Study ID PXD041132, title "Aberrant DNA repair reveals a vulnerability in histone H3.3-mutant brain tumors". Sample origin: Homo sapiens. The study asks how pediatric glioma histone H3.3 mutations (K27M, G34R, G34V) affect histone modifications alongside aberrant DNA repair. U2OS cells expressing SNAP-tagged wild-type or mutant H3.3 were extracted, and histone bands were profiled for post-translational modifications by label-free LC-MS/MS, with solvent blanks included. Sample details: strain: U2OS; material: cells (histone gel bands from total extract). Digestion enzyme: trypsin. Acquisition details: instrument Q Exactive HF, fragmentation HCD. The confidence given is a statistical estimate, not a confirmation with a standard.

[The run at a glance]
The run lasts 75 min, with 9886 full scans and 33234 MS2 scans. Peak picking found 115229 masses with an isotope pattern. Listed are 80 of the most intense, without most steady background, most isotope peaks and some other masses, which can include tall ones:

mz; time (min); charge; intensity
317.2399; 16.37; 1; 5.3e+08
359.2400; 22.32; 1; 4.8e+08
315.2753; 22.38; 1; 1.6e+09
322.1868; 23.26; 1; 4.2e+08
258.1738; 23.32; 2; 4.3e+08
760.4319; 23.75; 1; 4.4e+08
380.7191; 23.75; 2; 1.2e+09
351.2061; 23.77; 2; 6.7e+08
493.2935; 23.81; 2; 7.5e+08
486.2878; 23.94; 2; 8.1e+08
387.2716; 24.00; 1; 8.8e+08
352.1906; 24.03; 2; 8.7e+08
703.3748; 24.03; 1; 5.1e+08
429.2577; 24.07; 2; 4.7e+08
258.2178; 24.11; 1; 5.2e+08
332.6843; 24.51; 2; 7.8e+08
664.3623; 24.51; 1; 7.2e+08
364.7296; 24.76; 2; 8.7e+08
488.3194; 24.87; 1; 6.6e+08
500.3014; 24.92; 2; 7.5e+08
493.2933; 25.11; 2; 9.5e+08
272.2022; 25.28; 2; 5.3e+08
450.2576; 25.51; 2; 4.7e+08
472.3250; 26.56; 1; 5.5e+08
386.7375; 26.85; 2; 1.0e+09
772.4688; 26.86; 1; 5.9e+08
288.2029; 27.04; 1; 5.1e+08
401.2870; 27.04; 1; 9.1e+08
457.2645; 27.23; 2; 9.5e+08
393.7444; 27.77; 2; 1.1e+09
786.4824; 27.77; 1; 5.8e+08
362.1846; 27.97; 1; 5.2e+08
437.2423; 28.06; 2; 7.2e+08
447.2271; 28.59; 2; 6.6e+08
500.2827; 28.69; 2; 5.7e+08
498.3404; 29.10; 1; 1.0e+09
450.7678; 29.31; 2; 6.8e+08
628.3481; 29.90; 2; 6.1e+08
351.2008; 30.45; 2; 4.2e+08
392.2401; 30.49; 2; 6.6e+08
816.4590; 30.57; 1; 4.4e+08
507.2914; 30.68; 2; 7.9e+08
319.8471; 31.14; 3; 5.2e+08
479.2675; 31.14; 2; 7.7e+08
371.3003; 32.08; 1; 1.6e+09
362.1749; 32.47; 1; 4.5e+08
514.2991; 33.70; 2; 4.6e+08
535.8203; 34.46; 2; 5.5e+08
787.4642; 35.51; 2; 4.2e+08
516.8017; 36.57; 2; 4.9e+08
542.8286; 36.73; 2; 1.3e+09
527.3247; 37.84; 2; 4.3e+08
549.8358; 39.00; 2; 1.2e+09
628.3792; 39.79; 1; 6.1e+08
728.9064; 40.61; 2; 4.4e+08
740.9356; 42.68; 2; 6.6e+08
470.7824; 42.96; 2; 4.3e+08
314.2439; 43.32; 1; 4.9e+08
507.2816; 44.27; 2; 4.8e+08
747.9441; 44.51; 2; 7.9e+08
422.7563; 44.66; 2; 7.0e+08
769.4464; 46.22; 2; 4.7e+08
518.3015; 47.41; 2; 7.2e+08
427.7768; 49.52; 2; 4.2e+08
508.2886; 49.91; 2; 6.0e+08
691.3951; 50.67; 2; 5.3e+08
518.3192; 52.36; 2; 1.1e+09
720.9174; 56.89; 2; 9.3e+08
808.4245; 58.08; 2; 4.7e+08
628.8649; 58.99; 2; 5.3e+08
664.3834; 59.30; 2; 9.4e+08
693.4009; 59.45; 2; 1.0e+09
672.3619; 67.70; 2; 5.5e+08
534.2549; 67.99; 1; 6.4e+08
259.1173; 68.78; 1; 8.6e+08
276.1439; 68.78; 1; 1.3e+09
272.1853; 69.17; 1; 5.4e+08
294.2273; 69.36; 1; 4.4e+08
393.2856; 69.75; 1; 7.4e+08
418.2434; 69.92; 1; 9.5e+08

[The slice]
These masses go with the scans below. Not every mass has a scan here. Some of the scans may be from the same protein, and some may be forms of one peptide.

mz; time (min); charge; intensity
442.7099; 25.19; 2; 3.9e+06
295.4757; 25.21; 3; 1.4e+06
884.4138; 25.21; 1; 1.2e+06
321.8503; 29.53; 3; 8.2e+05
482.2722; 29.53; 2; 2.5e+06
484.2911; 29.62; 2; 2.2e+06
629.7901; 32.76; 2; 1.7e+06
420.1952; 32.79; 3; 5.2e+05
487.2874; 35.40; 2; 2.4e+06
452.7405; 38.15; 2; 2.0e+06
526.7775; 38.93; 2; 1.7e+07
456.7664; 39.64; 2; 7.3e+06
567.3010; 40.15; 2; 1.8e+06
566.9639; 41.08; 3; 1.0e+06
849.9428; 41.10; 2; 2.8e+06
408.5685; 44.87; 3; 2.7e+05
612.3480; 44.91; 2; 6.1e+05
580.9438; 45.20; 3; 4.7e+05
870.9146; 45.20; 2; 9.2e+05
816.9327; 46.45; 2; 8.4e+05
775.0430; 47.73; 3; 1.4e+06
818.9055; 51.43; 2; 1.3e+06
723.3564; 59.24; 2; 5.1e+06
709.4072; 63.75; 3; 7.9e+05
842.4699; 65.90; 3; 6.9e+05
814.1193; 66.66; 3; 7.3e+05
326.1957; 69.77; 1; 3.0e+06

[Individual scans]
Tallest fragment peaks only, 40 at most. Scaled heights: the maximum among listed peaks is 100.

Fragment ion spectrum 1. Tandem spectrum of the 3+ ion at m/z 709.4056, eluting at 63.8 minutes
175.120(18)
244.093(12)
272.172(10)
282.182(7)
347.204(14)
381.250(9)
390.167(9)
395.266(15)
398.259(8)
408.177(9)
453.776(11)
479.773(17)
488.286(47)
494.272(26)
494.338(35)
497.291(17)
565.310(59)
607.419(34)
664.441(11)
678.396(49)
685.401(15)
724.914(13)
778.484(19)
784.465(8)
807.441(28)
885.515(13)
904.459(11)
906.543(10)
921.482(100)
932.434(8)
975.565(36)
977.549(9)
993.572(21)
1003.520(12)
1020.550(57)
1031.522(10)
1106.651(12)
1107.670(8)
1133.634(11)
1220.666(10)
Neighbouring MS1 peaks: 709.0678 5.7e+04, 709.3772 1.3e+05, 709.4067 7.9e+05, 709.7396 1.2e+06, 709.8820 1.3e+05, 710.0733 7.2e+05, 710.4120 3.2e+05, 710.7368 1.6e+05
Peak labels:
mz,ion
175.120,y1
244.093,internal NE
282.182,internal PK[Propionyl]
347.204,y3
381.250,internal PK[Propionyl]V
395.266,b3
453.776,b8(2+)
488.286,b9-H2O(2+)
494.272,y4
494.338,b4
497.291,b9(2+)
565.310,y5
607.419,b5
664.441,b6
678.396,y6
724.914,b13(2+)
778.484,b7
807.441,y7
904.459,y8-NH3
906.543,b8
921.482,y8
975.565,b9-H2O
993.572,b9
1003.520,y9-NH3
1020.550,y9
1106.651,b10
1133.634,y10
1220.666,y11
Match: LPK[Propionyl]VIGNQSLVNELAFTAR
Match confidence: 45%
Competing matches: none
From: Delta(3,5)-Delta(2,4)-dienoyl-CoA isomerase, mitochondrial (ECH1, Q13011), if the peptide is right

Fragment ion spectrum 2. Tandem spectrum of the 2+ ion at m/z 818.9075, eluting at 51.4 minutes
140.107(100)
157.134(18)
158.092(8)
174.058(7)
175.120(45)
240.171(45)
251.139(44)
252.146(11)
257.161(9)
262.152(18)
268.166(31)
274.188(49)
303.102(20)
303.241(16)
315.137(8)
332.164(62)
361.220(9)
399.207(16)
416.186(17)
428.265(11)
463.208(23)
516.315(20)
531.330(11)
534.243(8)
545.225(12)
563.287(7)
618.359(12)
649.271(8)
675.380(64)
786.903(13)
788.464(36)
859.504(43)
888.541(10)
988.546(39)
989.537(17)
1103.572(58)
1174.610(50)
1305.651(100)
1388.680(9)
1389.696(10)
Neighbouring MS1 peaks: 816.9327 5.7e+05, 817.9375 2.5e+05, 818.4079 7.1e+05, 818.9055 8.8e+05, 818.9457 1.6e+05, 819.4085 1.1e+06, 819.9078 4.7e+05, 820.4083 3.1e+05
Peak labels:
mz,ion
157.134,a1
158.092,y1-NH3
175.120,y1
262.152,y2
268.166,b2-CH4SO
315.137,b2-NH3
332.164,b2
361.220,y3
399.207,b3-CH4SO
463.208,b3
531.330,y5
534.243,b4
618.359,y6
649.271,b5
675.380,y7
788.464,y8
859.504,y9
988.546,y10
1103.572,y11
1174.610,y12
1305.651,y13
1388.680,y14-CH4SO
1389.696,y14-CH4SO M+1
Match: [Propionyl]-KM[Oxidation]MADEALGSGLVSR
Match confidence: 60%
Competing matches: K[Propionyl]M[Oxidation]MADEALGSGLVSR (confidence 30%)
Localization is not certain.
From: Delta(3,5)-Delta(2,4)-dienoyl-CoA isomerase, mitochondrial (ECH1, Q13011)

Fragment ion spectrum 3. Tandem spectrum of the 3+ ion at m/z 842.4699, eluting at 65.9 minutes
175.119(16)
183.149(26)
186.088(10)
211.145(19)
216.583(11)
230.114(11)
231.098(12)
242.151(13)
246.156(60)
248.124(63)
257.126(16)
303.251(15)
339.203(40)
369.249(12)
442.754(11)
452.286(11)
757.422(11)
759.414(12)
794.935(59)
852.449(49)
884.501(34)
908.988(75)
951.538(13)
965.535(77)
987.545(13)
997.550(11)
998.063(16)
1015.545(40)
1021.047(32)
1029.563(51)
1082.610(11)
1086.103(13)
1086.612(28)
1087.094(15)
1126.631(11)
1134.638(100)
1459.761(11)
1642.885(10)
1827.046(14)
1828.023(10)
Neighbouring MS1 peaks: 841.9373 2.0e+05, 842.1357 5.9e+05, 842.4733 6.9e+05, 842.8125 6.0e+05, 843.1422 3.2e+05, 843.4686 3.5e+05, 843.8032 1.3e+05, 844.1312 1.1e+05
Peak labels:
mz,ion
175.119,y1
183.149,internal PL-CO
186.088,internal GQ
211.145,internal PL
242.151,internal LQ
246.156,y2
257.126,b3
339.203,internal QPL
452.286,internal PLQL
759.414,y12(2+)
794.935,y13(2+)
852.449,y14(2+)
908.988,y15(2+)
951.538,y8-NH3
965.535,y16(2+)
1021.047,y17-NH3(2+)
1029.563,y17(2+)
1082.610,b19(2+)
1086.103,y18(2+)
1086.612,y18(2+) M+1
1134.638,y19(2+)
Match: AGQPLQLLDASWYLPK[Propionyl]LGRDAR as its M+1 isotope
Match confidence: 90%
Competing matches: none
From: 3-mercaptopyruvate sulfurtransferase (MPST, P25325)

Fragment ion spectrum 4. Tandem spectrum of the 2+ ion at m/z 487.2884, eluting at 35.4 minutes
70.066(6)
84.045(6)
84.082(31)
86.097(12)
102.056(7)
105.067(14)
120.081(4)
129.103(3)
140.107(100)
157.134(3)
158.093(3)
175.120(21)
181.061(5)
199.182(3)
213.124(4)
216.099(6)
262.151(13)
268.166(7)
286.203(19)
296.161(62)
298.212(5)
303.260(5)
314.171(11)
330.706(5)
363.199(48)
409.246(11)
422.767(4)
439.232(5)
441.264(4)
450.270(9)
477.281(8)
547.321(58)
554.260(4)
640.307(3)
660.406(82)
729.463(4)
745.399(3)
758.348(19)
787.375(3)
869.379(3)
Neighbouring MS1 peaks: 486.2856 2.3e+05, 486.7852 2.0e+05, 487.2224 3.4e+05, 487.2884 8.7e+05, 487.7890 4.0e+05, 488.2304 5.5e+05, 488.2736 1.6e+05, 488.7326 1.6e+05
Peak labels:
mz,ion
84.045,immonium E-H2O
86.097,immonium L/I
102.056,a1
158.093,y1-NH3
175.120,y1
262.151,y2
296.161,b2-H2O
298.212,internal K[Propionyl]L
314.171,b2
330.706,y5(2+)
363.199,y3
409.246,b3-H2O
422.767,y6(2+)
547.321,y4
660.406,y5
Match: EK[Propionyl]LK[Propionyl]TSR
Match confidence: 90%
Competing matches: none
From: Caveolae-associated protein 1 (CAVIN1, Q6NZI2) (or a close relative)

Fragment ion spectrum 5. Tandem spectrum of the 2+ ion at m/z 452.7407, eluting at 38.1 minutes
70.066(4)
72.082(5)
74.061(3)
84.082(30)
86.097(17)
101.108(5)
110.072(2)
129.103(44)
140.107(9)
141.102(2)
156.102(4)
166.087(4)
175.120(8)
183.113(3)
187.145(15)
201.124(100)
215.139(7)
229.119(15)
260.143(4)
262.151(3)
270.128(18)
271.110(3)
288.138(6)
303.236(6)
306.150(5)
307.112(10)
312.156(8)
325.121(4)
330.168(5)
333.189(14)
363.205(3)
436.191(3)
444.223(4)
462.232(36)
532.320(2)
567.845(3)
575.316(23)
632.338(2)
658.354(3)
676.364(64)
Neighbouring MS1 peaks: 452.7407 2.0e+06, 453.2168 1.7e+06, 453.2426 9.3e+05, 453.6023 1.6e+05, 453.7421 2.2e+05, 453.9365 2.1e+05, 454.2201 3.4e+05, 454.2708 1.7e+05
Peak labels:
mz,ion
74.061,immonium T
86.097,immonium L/I
175.120,y1
187.145,internal IT-CO
201.124,a2
215.139,internal IT
229.119,b2
262.151,y2
312.156,b3-H2O
330.168,b3
333.189,y3
444.223,y4-H2O
462.232,y4
575.316,y5
658.354,y6-H2O
676.364,y6
Match: DITLEASR
Match confidence: 99%
Competing matches: none
From: Serine/threonine-protein phosphatase 2A 55 kDa regulatory subunit B alpha isoform (PPP2R2A, P63151)

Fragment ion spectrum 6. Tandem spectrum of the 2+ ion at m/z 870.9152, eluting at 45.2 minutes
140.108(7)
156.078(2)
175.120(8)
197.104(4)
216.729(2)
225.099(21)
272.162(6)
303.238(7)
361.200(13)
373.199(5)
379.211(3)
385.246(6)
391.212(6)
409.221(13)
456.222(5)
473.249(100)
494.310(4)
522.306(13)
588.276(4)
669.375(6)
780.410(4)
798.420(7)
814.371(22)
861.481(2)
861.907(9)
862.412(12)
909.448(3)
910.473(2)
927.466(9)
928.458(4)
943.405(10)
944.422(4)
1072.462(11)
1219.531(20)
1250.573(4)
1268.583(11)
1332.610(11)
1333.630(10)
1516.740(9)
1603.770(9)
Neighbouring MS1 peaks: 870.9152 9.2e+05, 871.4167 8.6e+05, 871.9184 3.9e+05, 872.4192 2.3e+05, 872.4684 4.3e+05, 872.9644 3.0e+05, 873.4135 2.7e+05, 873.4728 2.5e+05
Peak labels:
mz,ion
175.120,y1
197.104,a2
225.099,b2
272.162,internal SK[Propionyl]
385.246,internal SK[Propionyl]L
391.212,b3-H2O
409.221,b3
456.222,y4-NH3
473.249,y4
494.310,a4
522.306,b4
588.276,y5
669.375,b5
780.410,b6-H2O
798.420,b6
814.371,y7
861.907,parent-H2O(2+)
862.412,parent-NH3(2+)
909.448,b7-H2O
927.466,b7
943.405,y8
1072.462,y9
1219.531,y10
1250.573,b10-H2O
1268.583,b10
1332.610,y11
1516.740,y12
1603.770,y13
Match: HSK[Propionyl]LFEEPEDPSNR
Match confidence: 90%
Competing matches: none
From: Serine/threonine-protein phosphatase 2A 55 kDa regulatory subunit B alpha isoform (PPP2R2A, P63151) (or a close relative)

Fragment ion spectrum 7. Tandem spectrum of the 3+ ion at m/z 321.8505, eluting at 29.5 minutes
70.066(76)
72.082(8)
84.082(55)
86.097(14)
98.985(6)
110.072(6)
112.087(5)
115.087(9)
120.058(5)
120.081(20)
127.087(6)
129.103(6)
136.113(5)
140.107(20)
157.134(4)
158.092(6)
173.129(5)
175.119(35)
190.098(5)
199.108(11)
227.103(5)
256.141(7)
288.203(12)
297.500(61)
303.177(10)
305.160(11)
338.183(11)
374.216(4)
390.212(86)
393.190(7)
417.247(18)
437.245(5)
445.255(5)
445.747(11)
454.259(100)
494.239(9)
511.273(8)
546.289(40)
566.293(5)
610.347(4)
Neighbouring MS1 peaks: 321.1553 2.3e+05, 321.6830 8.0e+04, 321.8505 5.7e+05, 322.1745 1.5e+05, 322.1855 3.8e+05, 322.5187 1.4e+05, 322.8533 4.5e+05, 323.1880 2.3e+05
Peak labels:
mz,ion
72.082,immonium V
86.097,immonium L/I
112.087,immonium R-NH3
127.087,b2-NH3(2+)
158.092,y1-NH3
175.119,y1
338.183,y2
437.245,y3
566.293,y4
Match: RLQEVYR
Match confidence: 90%
Competing matches: none
From: Coiled-coil domain-containing protein 187 (CCDC187, A0A096LP49)

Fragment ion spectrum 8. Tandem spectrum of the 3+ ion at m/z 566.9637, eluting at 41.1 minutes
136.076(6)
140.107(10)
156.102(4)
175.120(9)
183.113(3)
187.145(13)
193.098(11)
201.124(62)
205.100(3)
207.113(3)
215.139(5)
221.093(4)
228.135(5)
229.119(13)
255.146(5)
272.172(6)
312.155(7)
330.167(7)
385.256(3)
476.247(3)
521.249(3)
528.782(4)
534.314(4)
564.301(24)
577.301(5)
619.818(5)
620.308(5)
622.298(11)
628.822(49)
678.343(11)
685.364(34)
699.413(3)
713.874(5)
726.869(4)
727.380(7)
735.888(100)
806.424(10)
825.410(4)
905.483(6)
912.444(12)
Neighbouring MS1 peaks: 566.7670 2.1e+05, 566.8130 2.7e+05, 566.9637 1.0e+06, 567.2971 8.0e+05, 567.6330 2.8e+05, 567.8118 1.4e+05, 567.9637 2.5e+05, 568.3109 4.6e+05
Compared with scan 5, this peptide measures about 794.40 Da heavier. The peaks in common include that scan's b2, b3 and y1.
Peak labels:
mz,ion
175.120,y1
187.145,internal IT-CO
201.124,a2
215.139,internal IT
229.119,b2
255.146,y2-NH3
272.172,y2
312.155,b3-H2O
330.167,b3
528.782,y8(2+)
564.301,y9(2+)
619.818,y10-H2O(2+)
620.308,y10-NH3(2+)
622.298,b11(2+)
628.822,y10(2+)
685.364,y11(2+)
727.380,y12-NH3(2+)
735.888,y12(2+)
Match: DITLEASRENNK[Propionyl]PR
Match confidence: 85%
Competing matches: none
From: Serine/threonine-protein phosphatase 2A 55 kDa regulatory subunit B alpha isoform (PPP2R2A, P63151)

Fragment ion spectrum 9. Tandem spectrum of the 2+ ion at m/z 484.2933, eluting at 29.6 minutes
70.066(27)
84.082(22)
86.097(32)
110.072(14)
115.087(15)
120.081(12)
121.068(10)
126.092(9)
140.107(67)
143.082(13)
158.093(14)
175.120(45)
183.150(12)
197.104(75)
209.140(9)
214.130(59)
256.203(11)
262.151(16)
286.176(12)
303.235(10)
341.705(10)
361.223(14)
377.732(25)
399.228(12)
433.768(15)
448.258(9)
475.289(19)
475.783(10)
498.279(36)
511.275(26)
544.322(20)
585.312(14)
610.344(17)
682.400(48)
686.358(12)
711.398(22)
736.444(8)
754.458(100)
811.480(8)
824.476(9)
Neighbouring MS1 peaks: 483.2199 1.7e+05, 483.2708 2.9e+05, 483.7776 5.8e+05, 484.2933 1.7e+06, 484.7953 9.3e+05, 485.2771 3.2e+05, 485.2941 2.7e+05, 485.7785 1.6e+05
Peak labels:
mz,ion
70.066,immonium P
86.097,immonium L/I
158.093,y1-NH3
175.120,y1
197.104,b2-NH3
214.130,b2
377.732,y7(2+)
475.289,parent-H2O(2+)
475.783,parent-NH3(2+)
544.322,y5
736.444,b7
754.458,y7
Match: GRPIAGK[Propionyl]GR
Match confidence: 90%
Competing matches: none
From: Copper chaperone for superoxide dismutase (CCS, O14618)

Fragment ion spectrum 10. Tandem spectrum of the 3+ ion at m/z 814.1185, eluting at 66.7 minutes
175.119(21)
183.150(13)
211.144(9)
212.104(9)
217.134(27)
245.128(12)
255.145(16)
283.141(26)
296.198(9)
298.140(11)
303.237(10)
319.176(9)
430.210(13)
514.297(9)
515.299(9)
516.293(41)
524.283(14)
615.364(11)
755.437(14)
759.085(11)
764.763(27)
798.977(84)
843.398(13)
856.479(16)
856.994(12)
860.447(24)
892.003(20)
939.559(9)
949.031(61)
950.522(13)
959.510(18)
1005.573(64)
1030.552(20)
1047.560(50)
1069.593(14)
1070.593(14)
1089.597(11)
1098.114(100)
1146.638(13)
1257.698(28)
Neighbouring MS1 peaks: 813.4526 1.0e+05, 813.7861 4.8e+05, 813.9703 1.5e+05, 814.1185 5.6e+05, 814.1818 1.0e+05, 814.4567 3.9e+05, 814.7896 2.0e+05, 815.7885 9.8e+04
Peak labels:
mz,ion
175.119,y1
217.134,a2
245.128,b2
255.145,y2-NH3
283.141,internal PGQ
430.210,b4
516.293,y4
615.364,y5
764.763,y20(3+)
798.977,y13(2+)
843.398,b8
856.479,y14(2+)
860.447,y7
892.003,y15(2+)
949.031,y16(2+)
959.510,y8
1005.573,y17(2+)
1030.552,y9
1069.593,y18(2+)
1089.597,y19-NH3(2+)
1098.114,y19(2+)
1146.638,y20(2+)
Match: FPGQLNADLRK[Propionyl]LAVNMVPFPR as its M+1 isotope
Match confidence: 90%
Competing matches: none
From: Tubulin beta chain (TUBB, P07437) (or a close relative)

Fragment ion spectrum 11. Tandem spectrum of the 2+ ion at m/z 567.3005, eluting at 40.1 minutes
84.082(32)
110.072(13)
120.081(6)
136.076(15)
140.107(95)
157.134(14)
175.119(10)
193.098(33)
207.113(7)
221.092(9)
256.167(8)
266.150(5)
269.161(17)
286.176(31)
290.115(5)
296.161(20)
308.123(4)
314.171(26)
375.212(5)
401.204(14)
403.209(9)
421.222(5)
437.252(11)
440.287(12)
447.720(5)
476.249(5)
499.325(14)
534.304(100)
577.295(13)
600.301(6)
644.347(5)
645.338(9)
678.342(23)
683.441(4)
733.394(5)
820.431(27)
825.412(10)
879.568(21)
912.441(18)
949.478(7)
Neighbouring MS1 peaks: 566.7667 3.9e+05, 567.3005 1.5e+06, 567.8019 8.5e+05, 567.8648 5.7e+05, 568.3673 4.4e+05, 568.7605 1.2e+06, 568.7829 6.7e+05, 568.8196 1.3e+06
Peak labels:
mz,ion
110.072,immonium H
157.134,a1
266.150,internal PPA
269.161,y2
286.176,a2
296.161,b2-H2O
314.171,b2
401.204,b3
403.209,internal PPAH
437.252,y4
534.304,y5
600.301,b5
645.338,y6-NH3
733.394,y7
820.431,y8
949.478,y9
Match: K[Propionyl]ESAQPPAHL
Match confidence: 75%
Competing matches: [Propionyl]-KESAQPPAHL (confidence 15%)
Localization is not certain.
From: Copper chaperone for superoxide dismutase (CCS, O14618)

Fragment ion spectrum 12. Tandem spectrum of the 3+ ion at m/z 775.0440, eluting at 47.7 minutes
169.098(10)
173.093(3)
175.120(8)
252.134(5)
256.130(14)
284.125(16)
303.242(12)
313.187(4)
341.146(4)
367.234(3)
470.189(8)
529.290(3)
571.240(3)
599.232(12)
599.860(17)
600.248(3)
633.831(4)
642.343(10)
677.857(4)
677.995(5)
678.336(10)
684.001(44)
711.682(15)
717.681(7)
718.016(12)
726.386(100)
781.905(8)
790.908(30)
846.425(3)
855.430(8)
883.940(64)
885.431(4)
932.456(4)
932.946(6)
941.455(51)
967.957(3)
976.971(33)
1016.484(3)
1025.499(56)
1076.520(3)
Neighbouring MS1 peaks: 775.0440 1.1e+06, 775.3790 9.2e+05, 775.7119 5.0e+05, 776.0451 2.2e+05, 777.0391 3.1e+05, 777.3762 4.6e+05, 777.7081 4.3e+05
Peak labels:
mz,ion
169.098,internal PA
173.093,b2
175.120,y1
256.130,b3-H2O
284.125,internal PAD
341.146,internal PADG
470.189,internal PADGE
529.290,y10(2+)
599.232,internal PADGEE
633.831,y12-NH3(2+)
642.343,y12(2+)
677.857,y13(2+)
684.001,y20(3+)
717.681,y21(3+)
718.016,y21(3+) M+1
726.386,y14(2+)
781.905,y15-H2O(2+)
790.908,y15(2+)
846.425,y16-H2O(2+)
855.430,y16(2+)
883.940,y17(2+)
932.456,y18-H2O(2+)
932.946,y18-NH3(2+)
941.455,y18(2+)
976.971,y19(2+)
1016.484,y20-H2O(2+)
1025.499,y20(2+)
Match: ATTPADGEEPAPEAEALAAARER
Match confidence: 99%
Competing matches: none
From: EKC/KEOPS complex subunit TP53RK (TP53RK, Q96S44)

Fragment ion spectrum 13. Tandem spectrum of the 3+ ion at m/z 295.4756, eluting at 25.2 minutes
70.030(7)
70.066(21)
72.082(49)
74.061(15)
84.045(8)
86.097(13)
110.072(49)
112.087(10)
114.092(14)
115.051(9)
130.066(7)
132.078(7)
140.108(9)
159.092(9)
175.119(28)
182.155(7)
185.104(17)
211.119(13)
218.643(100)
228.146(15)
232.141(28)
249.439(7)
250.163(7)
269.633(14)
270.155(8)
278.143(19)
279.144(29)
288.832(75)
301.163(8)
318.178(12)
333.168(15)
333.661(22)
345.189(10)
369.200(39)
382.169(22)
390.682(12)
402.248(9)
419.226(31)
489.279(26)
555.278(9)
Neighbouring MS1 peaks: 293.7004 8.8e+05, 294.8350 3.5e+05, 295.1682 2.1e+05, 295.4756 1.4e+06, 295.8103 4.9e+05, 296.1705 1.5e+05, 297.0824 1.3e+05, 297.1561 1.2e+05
Peak labels:
mz,ion
84.045,immonium Q-NH3
110.072,immonium H
112.087,immonium R-NH3
159.092,immonium W
175.119,y1
185.104,y3(2+)
232.141,y2
269.633,y4-NH3(2+)
278.143,y4(2+)
333.661,y5-NH3(2+)
369.200,y3
390.682,y6-NH3(2+)
555.278,y4
Match: SNQWHGR
Match confidence: 90%
Competing matches: none
From: RNA guanine-N7 methyltransferase activating subunit (RAMAC, Q9BTL3) (or a close relative)

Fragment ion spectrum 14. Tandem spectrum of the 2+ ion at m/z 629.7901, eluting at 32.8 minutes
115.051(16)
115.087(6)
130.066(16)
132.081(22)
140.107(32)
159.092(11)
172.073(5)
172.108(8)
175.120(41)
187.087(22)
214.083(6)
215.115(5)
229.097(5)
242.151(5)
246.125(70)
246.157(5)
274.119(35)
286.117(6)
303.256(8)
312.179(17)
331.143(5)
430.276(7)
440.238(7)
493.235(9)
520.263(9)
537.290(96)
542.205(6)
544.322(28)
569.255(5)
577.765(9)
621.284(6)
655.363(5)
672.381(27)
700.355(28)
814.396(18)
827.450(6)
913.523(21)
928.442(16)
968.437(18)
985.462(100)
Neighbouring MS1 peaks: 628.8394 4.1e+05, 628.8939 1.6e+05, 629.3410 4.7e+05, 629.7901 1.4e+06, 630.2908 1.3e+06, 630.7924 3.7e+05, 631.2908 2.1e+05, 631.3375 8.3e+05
Peak labels:
mz,ion
159.092,immonium W
172.073,internal GN
175.120,y1
246.125,a2
274.119,b2
286.117,internal GNN
312.179,y2
331.143,b3
440.238,y3
493.235,y8(2+)
520.263,y4-NH3
537.290,y4
542.205,b5-NH3
577.765,y9-NH3(2+)
700.355,y5
814.396,y6
928.442,y7
968.437,y8-NH3
985.462,y8
Match: SWGNNYPQHR
Match confidence: 99%
Competing matches: none
From: RNA guanine-N7 methyltransferase activating subunit (RAMAC, Q9BTL3) (or a close relative)

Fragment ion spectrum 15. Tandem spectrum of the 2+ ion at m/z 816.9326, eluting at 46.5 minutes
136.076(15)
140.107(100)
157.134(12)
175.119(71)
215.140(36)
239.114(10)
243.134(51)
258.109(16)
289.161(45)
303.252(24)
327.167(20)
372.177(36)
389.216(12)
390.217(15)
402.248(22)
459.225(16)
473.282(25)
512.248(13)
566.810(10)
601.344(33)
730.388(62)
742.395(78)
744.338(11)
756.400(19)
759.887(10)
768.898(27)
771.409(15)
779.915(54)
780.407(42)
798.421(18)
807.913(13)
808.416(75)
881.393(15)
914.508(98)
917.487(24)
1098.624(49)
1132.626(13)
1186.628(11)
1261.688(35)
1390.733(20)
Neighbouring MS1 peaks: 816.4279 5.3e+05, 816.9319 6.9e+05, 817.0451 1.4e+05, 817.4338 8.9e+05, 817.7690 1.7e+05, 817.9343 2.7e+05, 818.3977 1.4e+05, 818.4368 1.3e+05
Peak labels:
mz,ion
136.076,immonium Y
175.119,y1
215.140,a2
243.134,b2
258.109,internal EQ
289.161,y2
372.177,b3
402.248,y3
473.282,y4
601.344,y5
730.388,y6
808.416,parent-NH3(2+)
914.508,y7
1098.624,y8
1261.688,y9
1390.733,y10
Match: LEEYK[Propionyl]K[Propionyl]EQAINR
Match confidence: 90%
Competing matches: none
From: Small integral membrane protein 20 (SMIM20, Q8N5G0)

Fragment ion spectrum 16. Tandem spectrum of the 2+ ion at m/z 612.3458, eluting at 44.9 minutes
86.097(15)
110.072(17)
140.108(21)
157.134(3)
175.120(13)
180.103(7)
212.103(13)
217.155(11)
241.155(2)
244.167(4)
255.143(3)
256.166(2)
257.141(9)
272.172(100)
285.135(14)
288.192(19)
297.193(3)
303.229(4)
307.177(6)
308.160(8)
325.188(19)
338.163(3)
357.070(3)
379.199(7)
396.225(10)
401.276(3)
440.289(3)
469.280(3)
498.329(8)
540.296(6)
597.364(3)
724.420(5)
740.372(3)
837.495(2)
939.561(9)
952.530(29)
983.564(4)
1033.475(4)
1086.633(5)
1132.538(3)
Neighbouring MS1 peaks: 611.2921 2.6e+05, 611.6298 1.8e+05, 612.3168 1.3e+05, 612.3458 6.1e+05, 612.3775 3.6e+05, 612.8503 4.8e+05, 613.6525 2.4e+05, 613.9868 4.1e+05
Peak labels:
mz,ion
86.097,immonium L/I
110.072,immonium H
175.120,y1
255.143,y2-NH3
256.166,internal AK[Propionyl]
257.141,a2
272.172,y2
285.135,b2
338.163,b3-H2O
440.289,internal AK[Propionyl]K[Propionyl]
540.296,b4
597.364,internal K[Propionyl]K[Propionyl]LD
724.420,b5
837.495,b6
939.561,y7
952.530,b7
1086.633,y8
Match: HFAK[Propionyl]K[Propionyl]LDPR
Match confidence: 90%
Competing matches: none
From: Glutaminase kidney isoform, mitochondrial (GLS, O94925)

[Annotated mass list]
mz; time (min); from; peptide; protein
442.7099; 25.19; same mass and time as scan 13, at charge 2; SNQWHGR; RAMAC (or a close relative)
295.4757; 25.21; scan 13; SNQWHGR; RAMAC (or a close relative)
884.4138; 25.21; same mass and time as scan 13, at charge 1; SNQWHGR; RAMAC (or a close relative)
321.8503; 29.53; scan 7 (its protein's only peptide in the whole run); RLQEVYR; CCDC187 (rests on one peptide)
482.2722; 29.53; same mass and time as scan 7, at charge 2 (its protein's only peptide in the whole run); RLQEVYR; CCDC187 (rests on one peptide)
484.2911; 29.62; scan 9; GRPIAGK[Propionyl]GR; CCS
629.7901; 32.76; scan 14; SWGNNYPQHR; RAMAC (or a close relative)
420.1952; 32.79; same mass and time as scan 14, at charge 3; SWGNNYPQHR; RAMAC (or a close relative)
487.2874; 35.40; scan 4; EK[Propionyl]LK[Propionyl]TSR; CAVIN1 (or a close relative)
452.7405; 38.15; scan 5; DITLEASR; PPP2R2A
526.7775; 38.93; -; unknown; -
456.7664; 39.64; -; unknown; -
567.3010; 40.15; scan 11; K[Propionyl]ESAQPPAHL (site uncertain); CCS
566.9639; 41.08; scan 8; DITLEASRENNK[Propionyl]PR; PPP2R2A
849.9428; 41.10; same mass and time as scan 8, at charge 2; DITLEASRENNK[Propionyl]PR; PPP2R2A
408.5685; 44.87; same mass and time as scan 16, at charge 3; HFAK[Propionyl]K[Propionyl]LDPR; GLS
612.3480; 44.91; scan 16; HFAK[Propionyl]K[Propionyl]LDPR; GLS
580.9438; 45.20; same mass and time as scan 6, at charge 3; HSK[Propionyl]LFEEPEDPSNR; PPP2R2A (or a close relative)
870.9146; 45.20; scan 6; HSK[Propionyl]LFEEPEDPSNR; PPP2R2A (or a close relative)
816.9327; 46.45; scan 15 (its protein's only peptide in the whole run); LEEYK[Propionyl]K[Propionyl]EQAINR; SMIM20 (rests on one peptide)
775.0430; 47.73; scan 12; ATTPADGEEPAPEAEALAAARER; TP53RK
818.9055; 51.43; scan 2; [Propionyl]-KM[Oxidation]MADEALGSGLVSR (site uncertain); ECH1
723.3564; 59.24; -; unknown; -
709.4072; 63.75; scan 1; LPK[Propionyl]VIGNQSLVNELAFTAR (only a guess); ECH1, if the peptide is right
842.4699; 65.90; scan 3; AGQPLQLLDASWYLPK[Propionyl]LGRDAR as its M+1 isotope; MPST
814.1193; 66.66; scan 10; FPGQLNADLRK[Propionyl]LAVNMVPFPR as its M+1 isotope; TUBB (or a close relative)
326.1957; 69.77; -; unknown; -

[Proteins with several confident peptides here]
- Scans 5, 6 and 8: 3 peptides of Serine/threonine-protein phosphatase 2A 55 kDa regulatory subunit B alpha isoform (PPP2R2A, P63151). These scans cover residues 265-278 and 376-389 of its 447 residues. 1 of the peptides could also come from a close relative.
- Scans 9 and 11: 2 peptides of Copper chaperone for superoxide dismutase (CCS, O14618). These scans cover residues 256-274 of its 274 residues.
- Scans 13 and 14: 2 peptides of RNA guanine-N7 methyltransferase activating subunit (RAMAC, Q9BTL3). These scans cover residues 79-95 of its 118 residues. Each could also come from a close relative.